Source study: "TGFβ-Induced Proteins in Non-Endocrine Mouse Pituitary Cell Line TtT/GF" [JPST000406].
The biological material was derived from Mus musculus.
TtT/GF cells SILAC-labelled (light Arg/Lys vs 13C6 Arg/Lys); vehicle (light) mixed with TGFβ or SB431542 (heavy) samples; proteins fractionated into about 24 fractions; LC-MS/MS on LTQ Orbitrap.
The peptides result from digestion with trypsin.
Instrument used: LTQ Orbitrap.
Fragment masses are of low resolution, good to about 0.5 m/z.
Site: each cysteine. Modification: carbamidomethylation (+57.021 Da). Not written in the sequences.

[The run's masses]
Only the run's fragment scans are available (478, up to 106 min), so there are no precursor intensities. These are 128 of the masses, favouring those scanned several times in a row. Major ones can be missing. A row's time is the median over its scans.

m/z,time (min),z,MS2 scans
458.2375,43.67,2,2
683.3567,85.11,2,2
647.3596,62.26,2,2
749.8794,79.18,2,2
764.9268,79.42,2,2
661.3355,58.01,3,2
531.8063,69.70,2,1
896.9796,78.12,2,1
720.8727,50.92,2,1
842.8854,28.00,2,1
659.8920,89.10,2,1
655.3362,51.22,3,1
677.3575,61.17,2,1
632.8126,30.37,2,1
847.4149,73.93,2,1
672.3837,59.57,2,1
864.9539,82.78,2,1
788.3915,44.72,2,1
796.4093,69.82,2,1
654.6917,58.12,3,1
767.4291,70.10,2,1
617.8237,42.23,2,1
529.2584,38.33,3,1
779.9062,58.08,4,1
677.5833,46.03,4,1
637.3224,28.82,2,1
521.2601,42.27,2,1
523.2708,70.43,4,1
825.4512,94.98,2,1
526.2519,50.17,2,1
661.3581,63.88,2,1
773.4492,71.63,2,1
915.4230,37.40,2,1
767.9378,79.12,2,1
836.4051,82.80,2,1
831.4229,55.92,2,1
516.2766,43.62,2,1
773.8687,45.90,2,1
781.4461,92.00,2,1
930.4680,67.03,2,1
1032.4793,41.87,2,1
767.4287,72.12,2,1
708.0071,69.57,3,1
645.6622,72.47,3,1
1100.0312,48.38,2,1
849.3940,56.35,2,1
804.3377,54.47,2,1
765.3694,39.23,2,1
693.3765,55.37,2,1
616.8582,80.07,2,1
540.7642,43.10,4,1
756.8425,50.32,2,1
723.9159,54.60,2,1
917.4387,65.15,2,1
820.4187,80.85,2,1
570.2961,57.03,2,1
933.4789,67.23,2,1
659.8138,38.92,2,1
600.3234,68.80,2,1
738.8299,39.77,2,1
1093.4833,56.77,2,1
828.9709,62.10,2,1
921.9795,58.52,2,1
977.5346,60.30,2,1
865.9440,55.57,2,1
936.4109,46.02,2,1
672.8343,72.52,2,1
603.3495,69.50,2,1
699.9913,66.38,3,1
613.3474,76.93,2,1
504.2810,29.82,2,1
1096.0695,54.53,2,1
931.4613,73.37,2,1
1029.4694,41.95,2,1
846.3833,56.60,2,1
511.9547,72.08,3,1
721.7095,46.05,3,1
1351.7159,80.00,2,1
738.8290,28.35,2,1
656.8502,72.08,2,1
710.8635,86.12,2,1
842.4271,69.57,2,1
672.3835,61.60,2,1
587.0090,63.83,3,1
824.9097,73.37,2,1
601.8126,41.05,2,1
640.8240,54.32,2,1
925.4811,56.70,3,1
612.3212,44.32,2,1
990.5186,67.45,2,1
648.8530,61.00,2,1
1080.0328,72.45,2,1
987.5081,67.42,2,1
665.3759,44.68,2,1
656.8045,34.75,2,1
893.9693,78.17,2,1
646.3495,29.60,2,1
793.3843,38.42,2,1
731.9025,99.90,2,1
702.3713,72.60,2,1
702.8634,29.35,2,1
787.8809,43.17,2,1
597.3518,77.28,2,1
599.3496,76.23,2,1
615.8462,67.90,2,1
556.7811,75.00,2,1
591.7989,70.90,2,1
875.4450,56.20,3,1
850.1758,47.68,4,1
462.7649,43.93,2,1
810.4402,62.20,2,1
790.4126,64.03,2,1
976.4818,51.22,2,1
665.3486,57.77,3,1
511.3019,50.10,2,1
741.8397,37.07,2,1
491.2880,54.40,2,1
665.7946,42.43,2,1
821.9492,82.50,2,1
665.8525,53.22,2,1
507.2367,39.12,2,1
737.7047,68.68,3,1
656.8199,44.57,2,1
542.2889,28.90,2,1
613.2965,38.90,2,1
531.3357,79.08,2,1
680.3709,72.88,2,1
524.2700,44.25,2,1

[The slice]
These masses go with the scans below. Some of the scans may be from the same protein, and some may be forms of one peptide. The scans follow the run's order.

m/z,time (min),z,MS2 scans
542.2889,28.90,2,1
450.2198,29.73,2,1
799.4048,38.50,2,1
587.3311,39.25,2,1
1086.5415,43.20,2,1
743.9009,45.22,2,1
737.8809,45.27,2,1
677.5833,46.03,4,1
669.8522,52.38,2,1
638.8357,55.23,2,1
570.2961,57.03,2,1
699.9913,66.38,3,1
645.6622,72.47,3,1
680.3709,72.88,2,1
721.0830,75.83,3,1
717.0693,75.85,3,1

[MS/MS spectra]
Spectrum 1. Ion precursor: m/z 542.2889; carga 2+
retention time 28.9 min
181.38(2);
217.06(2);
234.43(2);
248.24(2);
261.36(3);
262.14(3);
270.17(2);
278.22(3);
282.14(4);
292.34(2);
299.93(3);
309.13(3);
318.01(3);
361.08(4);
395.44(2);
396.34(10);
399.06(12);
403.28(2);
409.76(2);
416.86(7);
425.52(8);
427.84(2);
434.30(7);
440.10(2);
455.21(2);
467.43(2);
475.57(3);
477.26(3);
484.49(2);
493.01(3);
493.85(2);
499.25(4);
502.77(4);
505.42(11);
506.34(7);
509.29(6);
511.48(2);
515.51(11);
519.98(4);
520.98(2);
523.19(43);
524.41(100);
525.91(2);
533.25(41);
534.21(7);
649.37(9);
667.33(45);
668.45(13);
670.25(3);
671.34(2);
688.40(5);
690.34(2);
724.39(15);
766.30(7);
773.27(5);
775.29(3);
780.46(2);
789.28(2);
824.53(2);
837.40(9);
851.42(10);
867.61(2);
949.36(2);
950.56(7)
Fragment matches: y2 +QR[+6.0201] 309.13 | y3 +S 396.34 | y4 +L 509.29 | y6 +GT 667.33 | y7 +V 766.30 | y8 +T 867.61 | b2 +DT 217.06 | b3 +T 318.01 | b7 688.40 | b8 +S 775.29 | y6-H2O 649.37 | y9-H2O 950.56 | b4-H2O 399.06 | b7-H2O 670.25 | prec-H2O++ 533.25 | y6 isotope 668.45
First choice: DTTVGTLSQR[+6.0201]
ID confidence: secure, 99%
From: 26S proteasome non-ATPase regulatory subunit 7 (Psmd7, P26516)

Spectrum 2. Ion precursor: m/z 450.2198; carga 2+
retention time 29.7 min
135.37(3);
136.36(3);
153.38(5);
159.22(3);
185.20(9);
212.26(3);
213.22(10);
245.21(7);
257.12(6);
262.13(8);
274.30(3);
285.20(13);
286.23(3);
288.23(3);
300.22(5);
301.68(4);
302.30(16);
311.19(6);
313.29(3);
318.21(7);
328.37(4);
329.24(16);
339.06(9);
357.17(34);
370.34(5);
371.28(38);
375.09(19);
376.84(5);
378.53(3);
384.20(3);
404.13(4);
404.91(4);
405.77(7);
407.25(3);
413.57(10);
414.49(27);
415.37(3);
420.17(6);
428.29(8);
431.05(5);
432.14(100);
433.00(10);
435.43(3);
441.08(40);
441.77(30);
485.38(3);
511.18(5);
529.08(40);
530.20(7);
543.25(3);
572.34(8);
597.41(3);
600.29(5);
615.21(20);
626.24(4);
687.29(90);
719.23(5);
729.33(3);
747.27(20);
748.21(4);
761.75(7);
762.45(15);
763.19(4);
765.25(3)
Fragment matches: y2 +FK[+6.0201] 300.22 | y3 +A 371.28 | y5 +ED 615.21 | y6 +F 762.45 | b2 +HF 285.20 | b3 +E 414.49 | b4 +D 529.08 | b5 +A 600.29 | b6 +F 747.27 | y5-H2O 597.41 | b4-H2O 511.18 | b6-H2O 729.33 | a2 257.12 | prec-H2O++ 441.08 | b3 isotope 415.37 | b4 isotope 530.20 | b6 isotope 748.21
First choice: HFEDAFK[+6.0201]
ID confidence: secure, 99%
From: Nuclear valosin-containing protein-like (Nvl, Q9DBY8)

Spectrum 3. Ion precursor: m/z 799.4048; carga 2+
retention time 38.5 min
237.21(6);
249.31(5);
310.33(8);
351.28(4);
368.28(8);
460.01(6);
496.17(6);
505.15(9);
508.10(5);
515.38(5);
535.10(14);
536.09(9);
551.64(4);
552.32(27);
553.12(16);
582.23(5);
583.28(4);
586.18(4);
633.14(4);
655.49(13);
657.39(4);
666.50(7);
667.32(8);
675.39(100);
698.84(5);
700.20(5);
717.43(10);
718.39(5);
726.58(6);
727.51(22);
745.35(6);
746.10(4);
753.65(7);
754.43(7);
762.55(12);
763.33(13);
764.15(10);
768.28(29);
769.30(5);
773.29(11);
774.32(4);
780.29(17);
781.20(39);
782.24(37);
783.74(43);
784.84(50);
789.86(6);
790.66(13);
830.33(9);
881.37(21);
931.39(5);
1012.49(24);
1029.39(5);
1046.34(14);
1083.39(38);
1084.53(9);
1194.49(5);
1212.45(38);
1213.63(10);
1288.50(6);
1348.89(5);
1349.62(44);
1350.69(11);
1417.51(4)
Fragment matches: y2 +ER[+6.0201] 310.33 | y4 +LE 552.32 | y5 +D 667.32 | y6 +T 768.28 | y7 +I 881.37 | y8 +M 1012.49 | y9 +A 1083.39 | y10 +E 1212.45 | y11 +H 1349.62 | y11++ 675.39 | b2 +NK[+6.0201] 249.31 | b5 +HEA 586.18 | b6 +M 717.43 | b7 +I 830.33 | b8 +T 931.39 | b9 +D 1046.34 | b11 +LE 1288.50 | b12 +E 1417.51 | y4-NH3 535.10 | y10-H2O 1194.49 | b3-H2O 368.28 | b6-NH3 700.20 | b9-NH3 1029.39 | prec-H2O++ 790.66 | b6 isotope 718.39 | y6 isotope 769.30 | y9 isotope 1084.53 | y10 isotope 1213.63 | y11 isotope 1350.69
First choice: NK[+6.0201]HEAMITDLEER[+6.0201]
ID confidence: secure, 99%
From: Myosin-9 (Myh9, Q8VDD5)

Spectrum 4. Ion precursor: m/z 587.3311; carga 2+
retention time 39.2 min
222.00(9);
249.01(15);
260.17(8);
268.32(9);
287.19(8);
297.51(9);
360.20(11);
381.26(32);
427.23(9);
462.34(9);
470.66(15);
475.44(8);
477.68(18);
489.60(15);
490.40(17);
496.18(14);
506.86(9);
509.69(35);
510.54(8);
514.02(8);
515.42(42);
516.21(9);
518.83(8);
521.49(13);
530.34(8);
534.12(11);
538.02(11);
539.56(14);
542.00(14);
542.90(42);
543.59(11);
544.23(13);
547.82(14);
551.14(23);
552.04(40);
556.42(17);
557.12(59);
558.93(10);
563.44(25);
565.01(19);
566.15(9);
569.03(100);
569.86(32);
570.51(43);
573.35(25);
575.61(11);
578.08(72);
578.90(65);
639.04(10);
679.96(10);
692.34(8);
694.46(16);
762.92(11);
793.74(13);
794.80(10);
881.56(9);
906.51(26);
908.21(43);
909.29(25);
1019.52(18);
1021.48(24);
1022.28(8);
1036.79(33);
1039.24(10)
Fragment matches: y2 +DK[+6.0201] 268.32 | y3 +L 381.26 | y6 +VLV 692.34 | y8 +ES 908.21 | y9 +Q 1036.79 | y9++ 518.83 | b6 694.46 | b8 +VL 906.51 | b9 +D 1021.48 | y4-H2O 462.34 | b2-NH3 249.01 | prec-H2O++ 578.08 | y8 isotope 909.29 | b9 isotope 1022.28
First choice: HQESVLVLDK[+6.0201]
ID confidence: secure, 99%
From: Exostosin-2 (Ext2, P70428)

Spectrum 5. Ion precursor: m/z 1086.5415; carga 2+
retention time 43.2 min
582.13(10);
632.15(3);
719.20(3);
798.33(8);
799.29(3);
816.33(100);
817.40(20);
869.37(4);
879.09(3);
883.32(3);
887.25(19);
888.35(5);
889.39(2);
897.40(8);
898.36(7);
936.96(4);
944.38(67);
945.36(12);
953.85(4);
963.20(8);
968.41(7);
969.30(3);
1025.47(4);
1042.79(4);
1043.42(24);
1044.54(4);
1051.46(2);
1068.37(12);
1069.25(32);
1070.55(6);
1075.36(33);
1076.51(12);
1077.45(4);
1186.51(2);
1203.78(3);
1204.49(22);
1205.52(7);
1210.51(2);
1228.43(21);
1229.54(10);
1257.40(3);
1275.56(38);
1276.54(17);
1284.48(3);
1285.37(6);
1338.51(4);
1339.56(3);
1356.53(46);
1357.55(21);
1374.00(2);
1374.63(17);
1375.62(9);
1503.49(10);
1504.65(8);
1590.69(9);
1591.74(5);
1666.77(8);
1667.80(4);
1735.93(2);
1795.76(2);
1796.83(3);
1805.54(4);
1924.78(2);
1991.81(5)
Fragment matches: y6 582.13 | y7 +H 719.20 | y8 +P 816.33 | y9 +A 887.25 | y10 +G 944.38 | y11 +M 1075.36 | y12 +E 1204.49 | y13 +A 1275.56 | y14 +V 1374.63 | y15 +E 1503.49 | y16 +Y 1666.77 | y17 +E 1795.76 | y18 +E 1924.78 | y18++ 963.20 | b7 897.40 | b8 +A 968.41 | b10 +EM 1228.43 | b11 +G 1285.37 | b12 +A 1356.53 | b14 +PH 1590.69 | b17 +GSA 1805.54 | b19 +SV 1991.81 | y12-H2O 1186.51 | b10-H2O 1210.51 | b12-H2O 1338.51 | y8 isotope 817.40 | y9 isotope 888.35 | y10 isotope 945.36 | b8 isotope 969.30 | y11 isotope 1076.51 | y12 isotope 1205.52 | b10 isotope 1229.54 | y13 isotope 1276.54 | b12 isotope 1357.55 | y14 isotope 1375.62 | y15 isotope 1504.65 | b14 isotope 1591.74 | y16 isotope 1667.80
First choice: IK[+6.0201]EEYEVAEMGAPHGSASVR[+6.0201]
ID confidence: secure, 99%
From: Interferon-induced transmembrane protein 3 (Ifitm3, Q9CQW9)

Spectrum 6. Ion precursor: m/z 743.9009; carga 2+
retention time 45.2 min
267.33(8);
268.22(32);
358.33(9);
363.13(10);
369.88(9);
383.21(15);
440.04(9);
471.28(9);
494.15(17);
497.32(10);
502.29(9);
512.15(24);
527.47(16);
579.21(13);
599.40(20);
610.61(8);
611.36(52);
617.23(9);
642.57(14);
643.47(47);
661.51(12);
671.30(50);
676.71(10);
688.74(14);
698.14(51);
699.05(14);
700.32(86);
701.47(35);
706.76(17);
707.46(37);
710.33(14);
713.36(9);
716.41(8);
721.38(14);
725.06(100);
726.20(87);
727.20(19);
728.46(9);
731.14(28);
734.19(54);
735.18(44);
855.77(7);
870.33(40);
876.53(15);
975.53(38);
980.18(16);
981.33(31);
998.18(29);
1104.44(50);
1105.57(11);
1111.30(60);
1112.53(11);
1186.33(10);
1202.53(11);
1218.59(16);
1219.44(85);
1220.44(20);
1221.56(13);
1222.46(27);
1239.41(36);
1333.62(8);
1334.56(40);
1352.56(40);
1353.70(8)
Fragment matches: y2 +DK[+6.0201] 268.22 | y3 +D 383.21 | y4 +E 512.15 | y5 +V 611.36 | y6 +V 710.33 | y7 +C 870.33 | y8 +Q 998.18 | y9 +I 1111.30 | y10 +Q 1239.41 | y11 +L 1352.56 | y11++ 676.71 | b5 617.23 | b7 +CV 876.53 | b8 +V 975.53 | b9 +E 1104.44 | b10 +D 1219.44 | b10++ 610.61 | b11 +D 1334.56 | y4-H2O 494.15 | y10-NH3 1222.46 | b3-H2O 358.33 | b4-H2O 471.28 | b5-H2O 599.40 | b10-NH3 1202.53 | b9 isotope 1105.57 | b10 isotope 1220.44 | y11 isotope 1353.70
First choice: K[+6.0201]LQIQCVVEDDK[+6.0201]
ID confidence: secure, 99%
From: Elongation factor 1-delta (Eef1d, P57776) (or a close relative)

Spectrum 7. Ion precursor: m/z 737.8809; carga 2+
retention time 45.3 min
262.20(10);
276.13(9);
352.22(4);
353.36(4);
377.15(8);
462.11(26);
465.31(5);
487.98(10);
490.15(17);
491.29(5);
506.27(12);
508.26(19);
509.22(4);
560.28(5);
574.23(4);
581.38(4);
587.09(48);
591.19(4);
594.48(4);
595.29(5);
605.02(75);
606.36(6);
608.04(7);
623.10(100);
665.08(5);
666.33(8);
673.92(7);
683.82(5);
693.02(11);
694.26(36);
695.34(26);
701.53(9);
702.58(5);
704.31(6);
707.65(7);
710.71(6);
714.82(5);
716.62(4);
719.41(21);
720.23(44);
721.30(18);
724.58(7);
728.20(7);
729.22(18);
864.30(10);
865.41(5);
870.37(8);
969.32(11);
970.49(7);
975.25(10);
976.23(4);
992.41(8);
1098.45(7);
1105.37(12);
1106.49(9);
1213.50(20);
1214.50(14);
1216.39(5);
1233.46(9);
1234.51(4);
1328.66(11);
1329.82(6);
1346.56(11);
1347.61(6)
Fragment matches: y2 +DK 262.20 | y3 +D 377.15 | y4 +E 506.27 | y5 +V 605.02 | y6 +V 704.31 | y7 +C 864.30 | y8 +Q 992.41 | y9 +I 1105.37 | y10 +Q 1233.46 | y11 +L 1346.56 | y11++ 673.92 | b7 870.37 | b8 +V 969.32 | b9 +E 1098.45 | b10 +D 1213.50 | b11 +D 1328.66 | y5-H2O 587.09 | y8-NH3 975.25 | y10-NH3 1216.39 | b3-H2O 352.22 | b4-H2O 465.31 | y7 isotope 865.41 | b8 isotope 970.49 | y8-NH3 isotope 976.23 | y9 isotope 1106.49 | b10 isotope 1214.50 | y10 isotope 1234.51 | b11 isotope 1329.82 | y11 isotope 1347.61
First choice: KLQIQCVVEDDK
ID confidence: secure, 99%
From: Elongation factor 1-delta (Eef1d, P57776) (or a close relative)

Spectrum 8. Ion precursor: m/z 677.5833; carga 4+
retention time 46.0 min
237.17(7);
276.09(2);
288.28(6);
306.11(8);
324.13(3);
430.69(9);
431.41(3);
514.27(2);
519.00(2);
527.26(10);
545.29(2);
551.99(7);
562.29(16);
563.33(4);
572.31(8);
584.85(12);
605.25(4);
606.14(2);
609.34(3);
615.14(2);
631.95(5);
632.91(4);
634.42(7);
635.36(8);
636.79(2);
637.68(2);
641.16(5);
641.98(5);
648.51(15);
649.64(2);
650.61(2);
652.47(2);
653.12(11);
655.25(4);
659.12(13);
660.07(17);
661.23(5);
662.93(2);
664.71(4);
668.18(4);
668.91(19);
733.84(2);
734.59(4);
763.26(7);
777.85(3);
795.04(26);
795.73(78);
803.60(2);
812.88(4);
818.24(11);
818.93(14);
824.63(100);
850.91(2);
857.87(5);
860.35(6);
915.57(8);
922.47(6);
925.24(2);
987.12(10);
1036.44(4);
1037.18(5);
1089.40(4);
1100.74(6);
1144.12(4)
Fragment matches: y4 514.27 | y5 +K[+6.0201] 648.51 | y7++ +PD 430.69 | y11++ 660.07 | y13++ +HV 777.85 | y14++ +C 857.87 | y15++ +E 922.47 | y16++ +E 987.12 | y17++ +V 1036.44 | y19++ +GA 1100.74 | y20++ +S 1144.12 | y21+++ +P 795.73 | y22+++ +S 824.63 | b2 +VH 237.17 | b3 +S 324.13 | b3-H2O 306.11 | y5 isotope 649.64
First choice: VHSPSGAVEECHVSELEPDK[+6.0201]YAVR[+6.0201]
ID confidence: secure, 99%
From: Filamin-B (Flnb, Q80X90)

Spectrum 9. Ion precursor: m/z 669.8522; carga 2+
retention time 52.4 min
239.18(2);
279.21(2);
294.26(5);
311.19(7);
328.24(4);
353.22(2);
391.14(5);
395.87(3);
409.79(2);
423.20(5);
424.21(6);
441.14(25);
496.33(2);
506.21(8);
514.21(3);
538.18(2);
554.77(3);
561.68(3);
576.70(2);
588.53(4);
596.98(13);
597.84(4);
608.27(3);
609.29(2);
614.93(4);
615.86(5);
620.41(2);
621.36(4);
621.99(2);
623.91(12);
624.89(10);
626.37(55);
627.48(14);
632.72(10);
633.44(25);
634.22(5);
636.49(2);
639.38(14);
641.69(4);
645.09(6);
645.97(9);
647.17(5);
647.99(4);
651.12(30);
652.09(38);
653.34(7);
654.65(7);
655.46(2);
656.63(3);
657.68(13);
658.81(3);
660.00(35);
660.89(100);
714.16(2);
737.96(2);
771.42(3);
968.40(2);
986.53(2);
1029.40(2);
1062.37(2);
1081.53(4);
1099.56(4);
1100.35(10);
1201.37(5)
Fragment matches: y3 +LSK[+6.0201] 353.22 | y6 +AAL 608.27 | y7 +Y 771.42 | y10 +AEE 1100.35 | b2 +HT 239.18 | b9 986.53 | b10 +L 1099.56 | y9-H2O++ 506.21 | b9-H2O 968.40 | b10-H2O 1081.53 | prec-H2O++ 660.89
First choice: HTAEEYAALLSK[+6.0201]
ID confidence: favoured, 70%
From: NmrA-like family domain-containing protein 1 (Nmral1, Q8K2T1), if the peptide is right

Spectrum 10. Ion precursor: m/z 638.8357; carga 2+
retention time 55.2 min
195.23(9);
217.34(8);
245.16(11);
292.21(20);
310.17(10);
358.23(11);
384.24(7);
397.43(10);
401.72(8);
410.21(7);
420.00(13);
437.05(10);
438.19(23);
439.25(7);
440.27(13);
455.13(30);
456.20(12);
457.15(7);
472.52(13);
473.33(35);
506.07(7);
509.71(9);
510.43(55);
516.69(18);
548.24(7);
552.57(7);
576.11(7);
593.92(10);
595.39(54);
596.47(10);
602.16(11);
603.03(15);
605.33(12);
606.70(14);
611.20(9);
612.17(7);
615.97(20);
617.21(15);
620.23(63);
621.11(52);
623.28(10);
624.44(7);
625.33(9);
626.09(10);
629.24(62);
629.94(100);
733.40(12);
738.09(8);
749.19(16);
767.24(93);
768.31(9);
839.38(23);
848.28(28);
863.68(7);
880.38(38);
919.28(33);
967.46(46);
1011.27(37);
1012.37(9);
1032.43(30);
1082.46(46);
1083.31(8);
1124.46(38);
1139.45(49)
Fragment matches: y4 510.43 | y5 +D 625.33 | y7 +TL 839.38 | y9 +GA 967.46 | y10 +D 1082.46 | y11 +G 1139.45 | b3 +HGD 310.17 | b5 +GA 438.19 | b8 +TLD 767.24 | b8++ 384.24 | b9 +I 880.38 | b10 +M 1011.27 | b10++ 506.07 | b11 +L 1124.46 | b5-H2O 420.00 | b8-H2O 749.19 | a5 410.21 | prec-H2O++ 629.94 | b5 isotope 439.25 | b8 isotope 768.31 | b10 isotope 1012.37 | y10 isotope 1083.31
First choice: HGDGATLDIMLK[+6.0201]
ID confidence: secure, 99%
From: Puromycin-sensitive aminopeptidase (Npepps, Q11011)

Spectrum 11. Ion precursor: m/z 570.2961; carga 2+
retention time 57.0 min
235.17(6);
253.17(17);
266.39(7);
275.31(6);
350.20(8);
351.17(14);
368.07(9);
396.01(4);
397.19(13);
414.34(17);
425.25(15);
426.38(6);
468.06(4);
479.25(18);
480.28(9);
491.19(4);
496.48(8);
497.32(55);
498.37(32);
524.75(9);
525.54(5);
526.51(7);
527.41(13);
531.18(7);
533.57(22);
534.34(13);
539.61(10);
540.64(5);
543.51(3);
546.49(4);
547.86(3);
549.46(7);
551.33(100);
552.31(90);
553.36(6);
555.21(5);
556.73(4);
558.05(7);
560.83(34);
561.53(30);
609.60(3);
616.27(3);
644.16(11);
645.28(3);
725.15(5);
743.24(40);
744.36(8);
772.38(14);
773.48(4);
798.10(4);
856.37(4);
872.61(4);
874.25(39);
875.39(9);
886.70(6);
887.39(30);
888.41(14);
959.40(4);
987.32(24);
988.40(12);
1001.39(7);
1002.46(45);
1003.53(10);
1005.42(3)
Fragment matches: y3 +MLK[+6.0201] 397.19 | y6 +YLV 772.38 | y7 +D 887.39 | y8 +D 1002.46 | b2 +HD 253.17 | b3 +D 368.07 | b4 +Y 531.18 | b5 +L 644.16 | b6 +V 743.24 | b7 +M 874.25 | b8 +L 987.32 | y4-NH3 479.25 | b6-H2O 725.15 | b7-H2O 856.37 | a8 959.40 | prec-H2O++ 560.83 | b5 isotope 645.28 | b6 isotope 744.36 | y6 isotope 773.48 | b7 isotope 875.39 | y7 isotope 888.41 | b8 isotope 988.40 | y8 isotope 1003.53
First choice: HDDYLVMLK[+6.0201]
ID confidence: secure, 99%
From: RNA transcription, translation and transport factor protein (RTRAF, Q9CQE8)

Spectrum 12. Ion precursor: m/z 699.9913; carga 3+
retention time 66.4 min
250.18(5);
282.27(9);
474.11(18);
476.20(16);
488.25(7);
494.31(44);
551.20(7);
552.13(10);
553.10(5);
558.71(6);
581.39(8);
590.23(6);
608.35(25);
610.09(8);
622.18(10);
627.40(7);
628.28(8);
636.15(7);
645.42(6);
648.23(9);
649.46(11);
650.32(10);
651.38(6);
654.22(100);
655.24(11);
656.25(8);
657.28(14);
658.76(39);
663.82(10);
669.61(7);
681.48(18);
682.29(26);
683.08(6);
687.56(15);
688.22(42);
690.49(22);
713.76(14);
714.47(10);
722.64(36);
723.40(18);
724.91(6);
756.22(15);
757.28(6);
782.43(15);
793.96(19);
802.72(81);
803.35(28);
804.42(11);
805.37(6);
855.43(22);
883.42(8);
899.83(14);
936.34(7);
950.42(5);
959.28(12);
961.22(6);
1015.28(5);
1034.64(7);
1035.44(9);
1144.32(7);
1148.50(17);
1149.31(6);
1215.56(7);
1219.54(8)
Fragment matches: y2 +TR[+6.0201] 282.27 | y4 +PD 494.31 | y5 +C 654.22 | y6 +Q 782.43 | y7 +T 883.42 | y10++ +CEA 622.18 | b5 657.28 | b6 +V 756.22 | b7 +V 855.43 | b8 +C 1015.28 | b9 +E 1144.32 | b10 +A 1215.56 | b10++ 608.35 | b11++ +T 658.76 | b12++ +Q 722.64 | b13++ +C 802.72 | b16++ +PDT 959.28 | y4-H2O 476.20 | b12-H2O++ 713.76 | b13-H2O++ 793.96 | b15-H2O++ 899.83 | b16-H2O++ 950.42 | y5 isotope 655.24 | b6 isotope 757.28
First choice: HFIMQVVCEATQCPDTR[+6.0201]
ID confidence: secure, 99%
From: Importin subunit beta-1 (Kpnb1, P70168)

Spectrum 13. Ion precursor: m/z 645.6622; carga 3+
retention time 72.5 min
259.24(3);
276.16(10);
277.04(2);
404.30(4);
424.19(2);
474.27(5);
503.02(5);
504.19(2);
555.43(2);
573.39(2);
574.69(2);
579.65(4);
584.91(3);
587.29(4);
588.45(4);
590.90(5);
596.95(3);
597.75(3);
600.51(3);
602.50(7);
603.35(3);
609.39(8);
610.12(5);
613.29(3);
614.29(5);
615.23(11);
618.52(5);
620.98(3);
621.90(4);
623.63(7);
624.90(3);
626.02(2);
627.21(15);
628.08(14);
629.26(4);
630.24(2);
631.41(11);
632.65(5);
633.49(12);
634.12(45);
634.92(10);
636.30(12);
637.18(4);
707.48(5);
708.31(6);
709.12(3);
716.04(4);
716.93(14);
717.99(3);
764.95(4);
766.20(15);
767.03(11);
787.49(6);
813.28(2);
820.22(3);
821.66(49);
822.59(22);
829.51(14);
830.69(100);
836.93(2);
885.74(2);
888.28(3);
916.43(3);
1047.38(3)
Fragment matches: y4 474.27 | y5 +I 587.29 | y7 +AE 787.49 | y8 +E 916.43 | y10++ +QM 588.45 | y12++ +QE 716.93 | y14++ +QV 830.69 | b2 +FQ 276.16 | b3 +Q 404.30 | b5 +VQ 631.41 | y14-H2O++ 821.66 | b5-H2O 613.29 | b5-NH3 614.29
First choice: FQQVQEQMEAEIAHLK[+6.0201]
ID confidence: secure, 99%
From: Kinectin (Ktn1, Q61595)

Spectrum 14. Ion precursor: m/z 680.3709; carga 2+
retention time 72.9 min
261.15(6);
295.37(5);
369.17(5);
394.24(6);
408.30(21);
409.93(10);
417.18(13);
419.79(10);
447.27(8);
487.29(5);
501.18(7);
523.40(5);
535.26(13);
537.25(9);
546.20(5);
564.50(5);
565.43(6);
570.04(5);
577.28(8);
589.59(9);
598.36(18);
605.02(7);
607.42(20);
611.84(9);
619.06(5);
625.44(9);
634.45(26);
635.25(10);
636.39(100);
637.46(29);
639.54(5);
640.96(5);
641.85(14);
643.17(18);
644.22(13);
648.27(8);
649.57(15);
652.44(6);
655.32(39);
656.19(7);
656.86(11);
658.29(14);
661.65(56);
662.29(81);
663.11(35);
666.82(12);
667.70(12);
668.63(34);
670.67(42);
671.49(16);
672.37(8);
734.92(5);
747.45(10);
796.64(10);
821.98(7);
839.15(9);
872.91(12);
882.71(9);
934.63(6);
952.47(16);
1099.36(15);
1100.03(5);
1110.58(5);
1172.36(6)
Fragment matches: y2 +NR[+6.0201] 295.37 | y3 +L 408.30 | y5 +FI 668.63 | y6 +Q 796.64 | y9 +DTS 1099.36 | b2 +FI 261.15 | b5 +DTS 564.50 | b8 +QFI 952.47 | b5-H2O 546.20 | b8-H2O 934.63
First choice: FIDTSQFILNR[+6.0201]
ID confidence: uncertain, 60%
From: Mitochondrial import inner membrane translocase subunit Tim8 A (Timm8a1, Q9WVA2) (or a close relative), if the peptide is right

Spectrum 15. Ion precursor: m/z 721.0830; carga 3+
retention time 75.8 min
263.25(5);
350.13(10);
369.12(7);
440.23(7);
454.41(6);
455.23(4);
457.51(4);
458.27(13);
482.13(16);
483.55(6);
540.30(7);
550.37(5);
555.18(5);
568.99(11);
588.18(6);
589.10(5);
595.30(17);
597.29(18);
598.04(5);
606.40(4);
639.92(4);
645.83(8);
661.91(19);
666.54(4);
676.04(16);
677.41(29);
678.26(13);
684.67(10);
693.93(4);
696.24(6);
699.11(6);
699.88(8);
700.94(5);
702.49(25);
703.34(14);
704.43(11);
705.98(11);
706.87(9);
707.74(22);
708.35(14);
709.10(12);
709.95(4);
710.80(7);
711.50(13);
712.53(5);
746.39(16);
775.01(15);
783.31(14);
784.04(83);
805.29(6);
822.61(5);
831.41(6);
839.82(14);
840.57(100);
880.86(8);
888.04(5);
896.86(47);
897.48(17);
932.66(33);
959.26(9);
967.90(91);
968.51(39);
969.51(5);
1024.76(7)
Fragment matches: y7 746.39 | y10++ +NGR[+6.0201] 540.30 | y11++ +G 568.99 | y12++ +G 597.29 | y13++ +E 661.91 | y15++ +ED 784.04 | y16++ +L 840.57 | y17++ +L 896.86 | y18++ +A 932.66 | y19++ +A 967.90 | y19+++ 645.83 | y20++ +L 1024.76 | b4 369.12 | b5 +L 482.13 | b6 +L 595.30 | b14++ 708.35 | y15-H2O++ 775.01
First choice: LLAALLEDEGGNGR[+6.0201]PLLQAAK[+6.0201]
ID confidence: secure, 99%
From: Talin-1 (Tln1, P26039)

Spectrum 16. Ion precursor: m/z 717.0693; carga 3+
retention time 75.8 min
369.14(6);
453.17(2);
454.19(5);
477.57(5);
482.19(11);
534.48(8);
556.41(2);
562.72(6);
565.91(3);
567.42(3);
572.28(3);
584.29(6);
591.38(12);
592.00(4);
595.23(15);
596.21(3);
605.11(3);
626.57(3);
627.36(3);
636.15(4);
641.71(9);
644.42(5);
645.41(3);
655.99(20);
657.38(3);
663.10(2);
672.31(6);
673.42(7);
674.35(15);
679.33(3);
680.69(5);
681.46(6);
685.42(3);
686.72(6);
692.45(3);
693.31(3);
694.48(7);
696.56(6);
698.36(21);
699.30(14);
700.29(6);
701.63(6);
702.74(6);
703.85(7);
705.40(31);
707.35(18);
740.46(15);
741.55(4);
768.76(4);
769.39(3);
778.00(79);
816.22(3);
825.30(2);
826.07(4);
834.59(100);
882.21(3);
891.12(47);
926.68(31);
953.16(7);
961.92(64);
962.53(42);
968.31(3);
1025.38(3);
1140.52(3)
Relative to scan 15, the neutral mass is about 12.04 Da lighter. Recurring here: that scan's b4, b5 and b6. Shifted by that mass, divided by the ion's charge: that scan's y10++ to 534.48, y11++ to 562.72, y12++ to 591.38, y13++ to 655.99, y15++ to 778.00.
Fragment matches: y7 740.46 | y10++ +NGR 534.48 | y11++ +G 562.72 | y12++ +G 591.38 | y13++ +E 655.99 | y15++ +ED 778.00 | y16++ +L 834.59 | y17++ +L 891.12 | y18++ +A 926.68 | y19++ +A 961.92 | y19+++ 641.71 | b4 369.14 | b5 +L 482.19 | b6 +L 595.23 | b9 +EDE 968.31 | b10 +G 1025.38 | b14++ 705.40 | b7-NH3 707.35 | b6 isotope 596.21 | y7 isotope 741.55
First choice: LLAALLEDEGGNGRPLLQAAK
ID confidence: secure, 99%
From: Talin-1 (Tln1, P26039)

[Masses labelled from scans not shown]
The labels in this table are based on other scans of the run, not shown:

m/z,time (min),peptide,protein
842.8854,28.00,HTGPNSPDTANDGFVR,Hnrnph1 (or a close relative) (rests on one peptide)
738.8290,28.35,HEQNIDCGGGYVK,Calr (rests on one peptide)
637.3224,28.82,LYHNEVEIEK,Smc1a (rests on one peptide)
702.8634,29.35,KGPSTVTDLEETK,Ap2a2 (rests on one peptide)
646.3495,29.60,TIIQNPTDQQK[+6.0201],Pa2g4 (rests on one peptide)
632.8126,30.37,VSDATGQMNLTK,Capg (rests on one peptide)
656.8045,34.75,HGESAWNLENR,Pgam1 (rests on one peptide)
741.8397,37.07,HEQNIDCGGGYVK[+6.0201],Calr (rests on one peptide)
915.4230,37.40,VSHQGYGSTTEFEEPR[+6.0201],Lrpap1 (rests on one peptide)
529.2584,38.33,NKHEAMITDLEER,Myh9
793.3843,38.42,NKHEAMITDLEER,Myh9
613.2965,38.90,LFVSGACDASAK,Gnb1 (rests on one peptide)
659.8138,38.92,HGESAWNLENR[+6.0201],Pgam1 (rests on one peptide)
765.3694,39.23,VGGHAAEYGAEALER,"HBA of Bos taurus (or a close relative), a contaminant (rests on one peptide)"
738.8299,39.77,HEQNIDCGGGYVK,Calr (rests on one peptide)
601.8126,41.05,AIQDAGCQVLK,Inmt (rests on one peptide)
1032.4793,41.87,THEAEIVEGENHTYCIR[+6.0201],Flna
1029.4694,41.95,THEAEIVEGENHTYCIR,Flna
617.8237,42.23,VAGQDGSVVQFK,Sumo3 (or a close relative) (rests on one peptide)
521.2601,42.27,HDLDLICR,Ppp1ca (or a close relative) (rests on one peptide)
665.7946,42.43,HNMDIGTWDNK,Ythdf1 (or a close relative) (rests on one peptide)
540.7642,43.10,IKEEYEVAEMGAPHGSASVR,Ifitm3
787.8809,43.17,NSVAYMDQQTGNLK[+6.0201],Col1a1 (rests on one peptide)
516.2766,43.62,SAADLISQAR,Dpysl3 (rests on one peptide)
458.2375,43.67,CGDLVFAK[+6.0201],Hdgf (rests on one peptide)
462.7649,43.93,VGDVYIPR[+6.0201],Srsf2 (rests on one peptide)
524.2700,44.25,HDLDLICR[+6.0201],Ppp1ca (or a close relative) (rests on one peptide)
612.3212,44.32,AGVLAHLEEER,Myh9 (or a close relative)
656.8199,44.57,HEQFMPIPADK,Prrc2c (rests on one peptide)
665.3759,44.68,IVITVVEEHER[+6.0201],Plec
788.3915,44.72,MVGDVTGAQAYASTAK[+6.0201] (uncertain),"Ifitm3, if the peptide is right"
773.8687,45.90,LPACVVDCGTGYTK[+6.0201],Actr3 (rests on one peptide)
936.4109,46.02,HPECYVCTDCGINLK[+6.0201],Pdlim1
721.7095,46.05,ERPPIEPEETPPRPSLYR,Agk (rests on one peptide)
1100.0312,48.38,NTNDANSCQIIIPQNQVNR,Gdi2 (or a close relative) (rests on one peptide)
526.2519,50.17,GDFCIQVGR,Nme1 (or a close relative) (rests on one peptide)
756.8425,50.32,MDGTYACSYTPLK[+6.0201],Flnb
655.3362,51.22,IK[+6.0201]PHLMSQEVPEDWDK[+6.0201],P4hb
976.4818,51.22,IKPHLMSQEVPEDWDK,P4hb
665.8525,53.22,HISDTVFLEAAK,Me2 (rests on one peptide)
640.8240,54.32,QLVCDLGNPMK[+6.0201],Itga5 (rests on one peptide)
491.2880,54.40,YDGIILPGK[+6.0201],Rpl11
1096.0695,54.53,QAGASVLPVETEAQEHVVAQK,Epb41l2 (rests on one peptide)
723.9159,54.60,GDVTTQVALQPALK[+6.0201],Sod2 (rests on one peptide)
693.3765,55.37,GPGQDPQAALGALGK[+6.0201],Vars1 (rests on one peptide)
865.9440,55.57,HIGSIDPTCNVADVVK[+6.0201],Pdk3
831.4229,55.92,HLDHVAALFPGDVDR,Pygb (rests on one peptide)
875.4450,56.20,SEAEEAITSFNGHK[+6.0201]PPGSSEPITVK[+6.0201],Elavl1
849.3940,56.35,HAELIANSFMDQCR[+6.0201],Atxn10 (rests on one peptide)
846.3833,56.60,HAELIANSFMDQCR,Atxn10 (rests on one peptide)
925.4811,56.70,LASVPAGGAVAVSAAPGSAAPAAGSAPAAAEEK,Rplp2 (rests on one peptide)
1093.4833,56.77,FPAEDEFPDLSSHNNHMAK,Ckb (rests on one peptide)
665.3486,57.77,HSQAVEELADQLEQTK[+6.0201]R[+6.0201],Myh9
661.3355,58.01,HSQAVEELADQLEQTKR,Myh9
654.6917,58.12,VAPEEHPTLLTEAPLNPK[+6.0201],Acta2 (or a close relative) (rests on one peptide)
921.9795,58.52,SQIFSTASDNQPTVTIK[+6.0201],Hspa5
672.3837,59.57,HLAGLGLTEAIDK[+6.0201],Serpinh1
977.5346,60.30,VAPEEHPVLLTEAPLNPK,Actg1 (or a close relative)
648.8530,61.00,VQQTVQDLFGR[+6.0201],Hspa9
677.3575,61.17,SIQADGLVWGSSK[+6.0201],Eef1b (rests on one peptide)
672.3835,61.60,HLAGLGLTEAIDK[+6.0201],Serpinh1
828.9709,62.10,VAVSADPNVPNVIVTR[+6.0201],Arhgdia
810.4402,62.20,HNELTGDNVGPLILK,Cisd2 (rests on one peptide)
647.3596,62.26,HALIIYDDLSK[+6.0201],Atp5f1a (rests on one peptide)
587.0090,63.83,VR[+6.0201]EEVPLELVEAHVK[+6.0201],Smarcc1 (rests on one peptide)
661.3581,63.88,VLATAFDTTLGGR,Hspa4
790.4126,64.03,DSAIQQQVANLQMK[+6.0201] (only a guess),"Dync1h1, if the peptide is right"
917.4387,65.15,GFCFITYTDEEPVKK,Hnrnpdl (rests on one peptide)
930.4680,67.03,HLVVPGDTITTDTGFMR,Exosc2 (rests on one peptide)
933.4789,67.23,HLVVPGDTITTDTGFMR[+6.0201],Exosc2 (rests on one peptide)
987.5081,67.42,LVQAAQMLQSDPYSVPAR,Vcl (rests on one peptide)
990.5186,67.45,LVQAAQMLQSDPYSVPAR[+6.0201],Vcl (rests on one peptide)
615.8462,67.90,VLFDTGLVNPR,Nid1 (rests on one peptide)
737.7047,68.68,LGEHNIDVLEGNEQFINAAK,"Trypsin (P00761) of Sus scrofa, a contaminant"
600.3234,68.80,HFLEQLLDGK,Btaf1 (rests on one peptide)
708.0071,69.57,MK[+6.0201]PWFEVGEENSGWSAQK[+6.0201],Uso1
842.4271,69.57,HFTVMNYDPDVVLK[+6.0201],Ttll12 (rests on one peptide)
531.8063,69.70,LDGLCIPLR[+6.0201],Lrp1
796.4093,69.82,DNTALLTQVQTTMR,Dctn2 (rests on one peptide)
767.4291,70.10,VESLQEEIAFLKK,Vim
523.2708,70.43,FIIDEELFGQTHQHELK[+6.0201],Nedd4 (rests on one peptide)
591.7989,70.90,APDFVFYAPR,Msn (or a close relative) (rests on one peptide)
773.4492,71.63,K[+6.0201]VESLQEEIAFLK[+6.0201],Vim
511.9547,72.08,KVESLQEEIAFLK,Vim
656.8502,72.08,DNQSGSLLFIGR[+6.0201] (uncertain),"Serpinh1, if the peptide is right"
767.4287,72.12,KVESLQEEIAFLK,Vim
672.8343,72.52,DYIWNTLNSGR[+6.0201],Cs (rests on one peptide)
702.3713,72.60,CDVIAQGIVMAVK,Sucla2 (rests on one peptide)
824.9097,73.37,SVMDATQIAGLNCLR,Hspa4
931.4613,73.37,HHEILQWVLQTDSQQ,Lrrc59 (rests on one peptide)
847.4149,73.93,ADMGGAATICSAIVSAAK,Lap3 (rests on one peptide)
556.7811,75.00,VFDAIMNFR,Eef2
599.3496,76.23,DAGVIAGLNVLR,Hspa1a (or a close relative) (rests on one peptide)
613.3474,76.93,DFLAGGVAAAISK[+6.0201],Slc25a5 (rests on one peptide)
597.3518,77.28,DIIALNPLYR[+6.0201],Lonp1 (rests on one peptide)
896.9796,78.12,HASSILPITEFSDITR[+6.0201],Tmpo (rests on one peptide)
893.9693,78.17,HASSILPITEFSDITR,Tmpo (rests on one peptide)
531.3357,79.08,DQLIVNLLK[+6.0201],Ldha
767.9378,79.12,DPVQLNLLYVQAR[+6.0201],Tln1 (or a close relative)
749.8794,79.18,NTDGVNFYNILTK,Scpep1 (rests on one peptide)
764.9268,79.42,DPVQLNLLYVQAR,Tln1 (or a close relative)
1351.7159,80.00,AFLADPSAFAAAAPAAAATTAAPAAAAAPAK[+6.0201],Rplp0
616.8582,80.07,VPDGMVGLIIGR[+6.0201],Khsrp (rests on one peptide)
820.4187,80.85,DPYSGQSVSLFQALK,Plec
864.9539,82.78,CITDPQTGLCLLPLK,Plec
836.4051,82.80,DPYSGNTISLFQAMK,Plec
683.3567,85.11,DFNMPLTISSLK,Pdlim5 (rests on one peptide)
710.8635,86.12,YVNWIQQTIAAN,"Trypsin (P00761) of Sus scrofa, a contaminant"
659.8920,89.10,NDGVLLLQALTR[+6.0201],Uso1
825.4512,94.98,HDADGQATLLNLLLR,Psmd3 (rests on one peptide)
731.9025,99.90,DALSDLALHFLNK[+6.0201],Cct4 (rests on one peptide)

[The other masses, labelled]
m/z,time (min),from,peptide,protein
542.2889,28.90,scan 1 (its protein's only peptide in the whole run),DTTVGTLSQR[+6.0201],Psmd7 (rests on one peptide)
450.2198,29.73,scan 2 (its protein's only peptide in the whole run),HFEDAFK[+6.0201],Nvl (rests on one peptide)
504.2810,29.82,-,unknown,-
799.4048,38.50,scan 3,NK[+6.0201]HEAMITDLEER[+6.0201],Myh9
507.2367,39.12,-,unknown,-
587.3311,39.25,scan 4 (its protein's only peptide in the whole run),HQESVLVLDK[+6.0201],Ext2 (rests on one peptide)
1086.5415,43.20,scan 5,IK[+6.0201]EEYEVAEMGAPHGSASVR[+6.0201],Ifitm3
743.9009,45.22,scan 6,K[+6.0201]LQIQCVVEDDK[+6.0201],Eef1d (or a close relative)
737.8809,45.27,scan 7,KLQIQCVVEDDK,Eef1d (or a close relative)
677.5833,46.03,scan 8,VHSPSGAVEECHVSELEPDK[+6.0201]YAVR[+6.0201],Flnb
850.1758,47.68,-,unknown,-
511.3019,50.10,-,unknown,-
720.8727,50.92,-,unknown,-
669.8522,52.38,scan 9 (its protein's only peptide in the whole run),HTAEEYAALLSK[+6.0201] (uncertain),"Nmral1, if the peptide is right (rests on one peptide)"
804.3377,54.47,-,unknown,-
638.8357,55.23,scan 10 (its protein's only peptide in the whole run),HGDGATLDIMLK[+6.0201],Npepps (rests on one peptide)
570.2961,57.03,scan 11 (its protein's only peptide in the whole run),HDDYLVMLK[+6.0201],RTRAF (rests on one peptide)
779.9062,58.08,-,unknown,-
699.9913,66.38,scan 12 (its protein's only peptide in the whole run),HFIMQVVCEATQCPDTR[+6.0201],Kpnb1 (rests on one peptide)
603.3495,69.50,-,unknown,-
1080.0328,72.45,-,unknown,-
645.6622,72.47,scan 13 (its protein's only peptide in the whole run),FQQVQEQMEAEIAHLK[+6.0201],Ktn1 (rests on one peptide)
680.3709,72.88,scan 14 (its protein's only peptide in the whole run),FIDTSQFILNR[+6.0201] (uncertain),"Timm8a1 (or a close relative), if the peptide is right (rests on one peptide)"
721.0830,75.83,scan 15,LLAALLEDEGGNGR[+6.0201]PLLQAAK[+6.0201],Tln1
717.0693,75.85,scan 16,LLAALLEDEGGNGRPLLQAAK,Tln1
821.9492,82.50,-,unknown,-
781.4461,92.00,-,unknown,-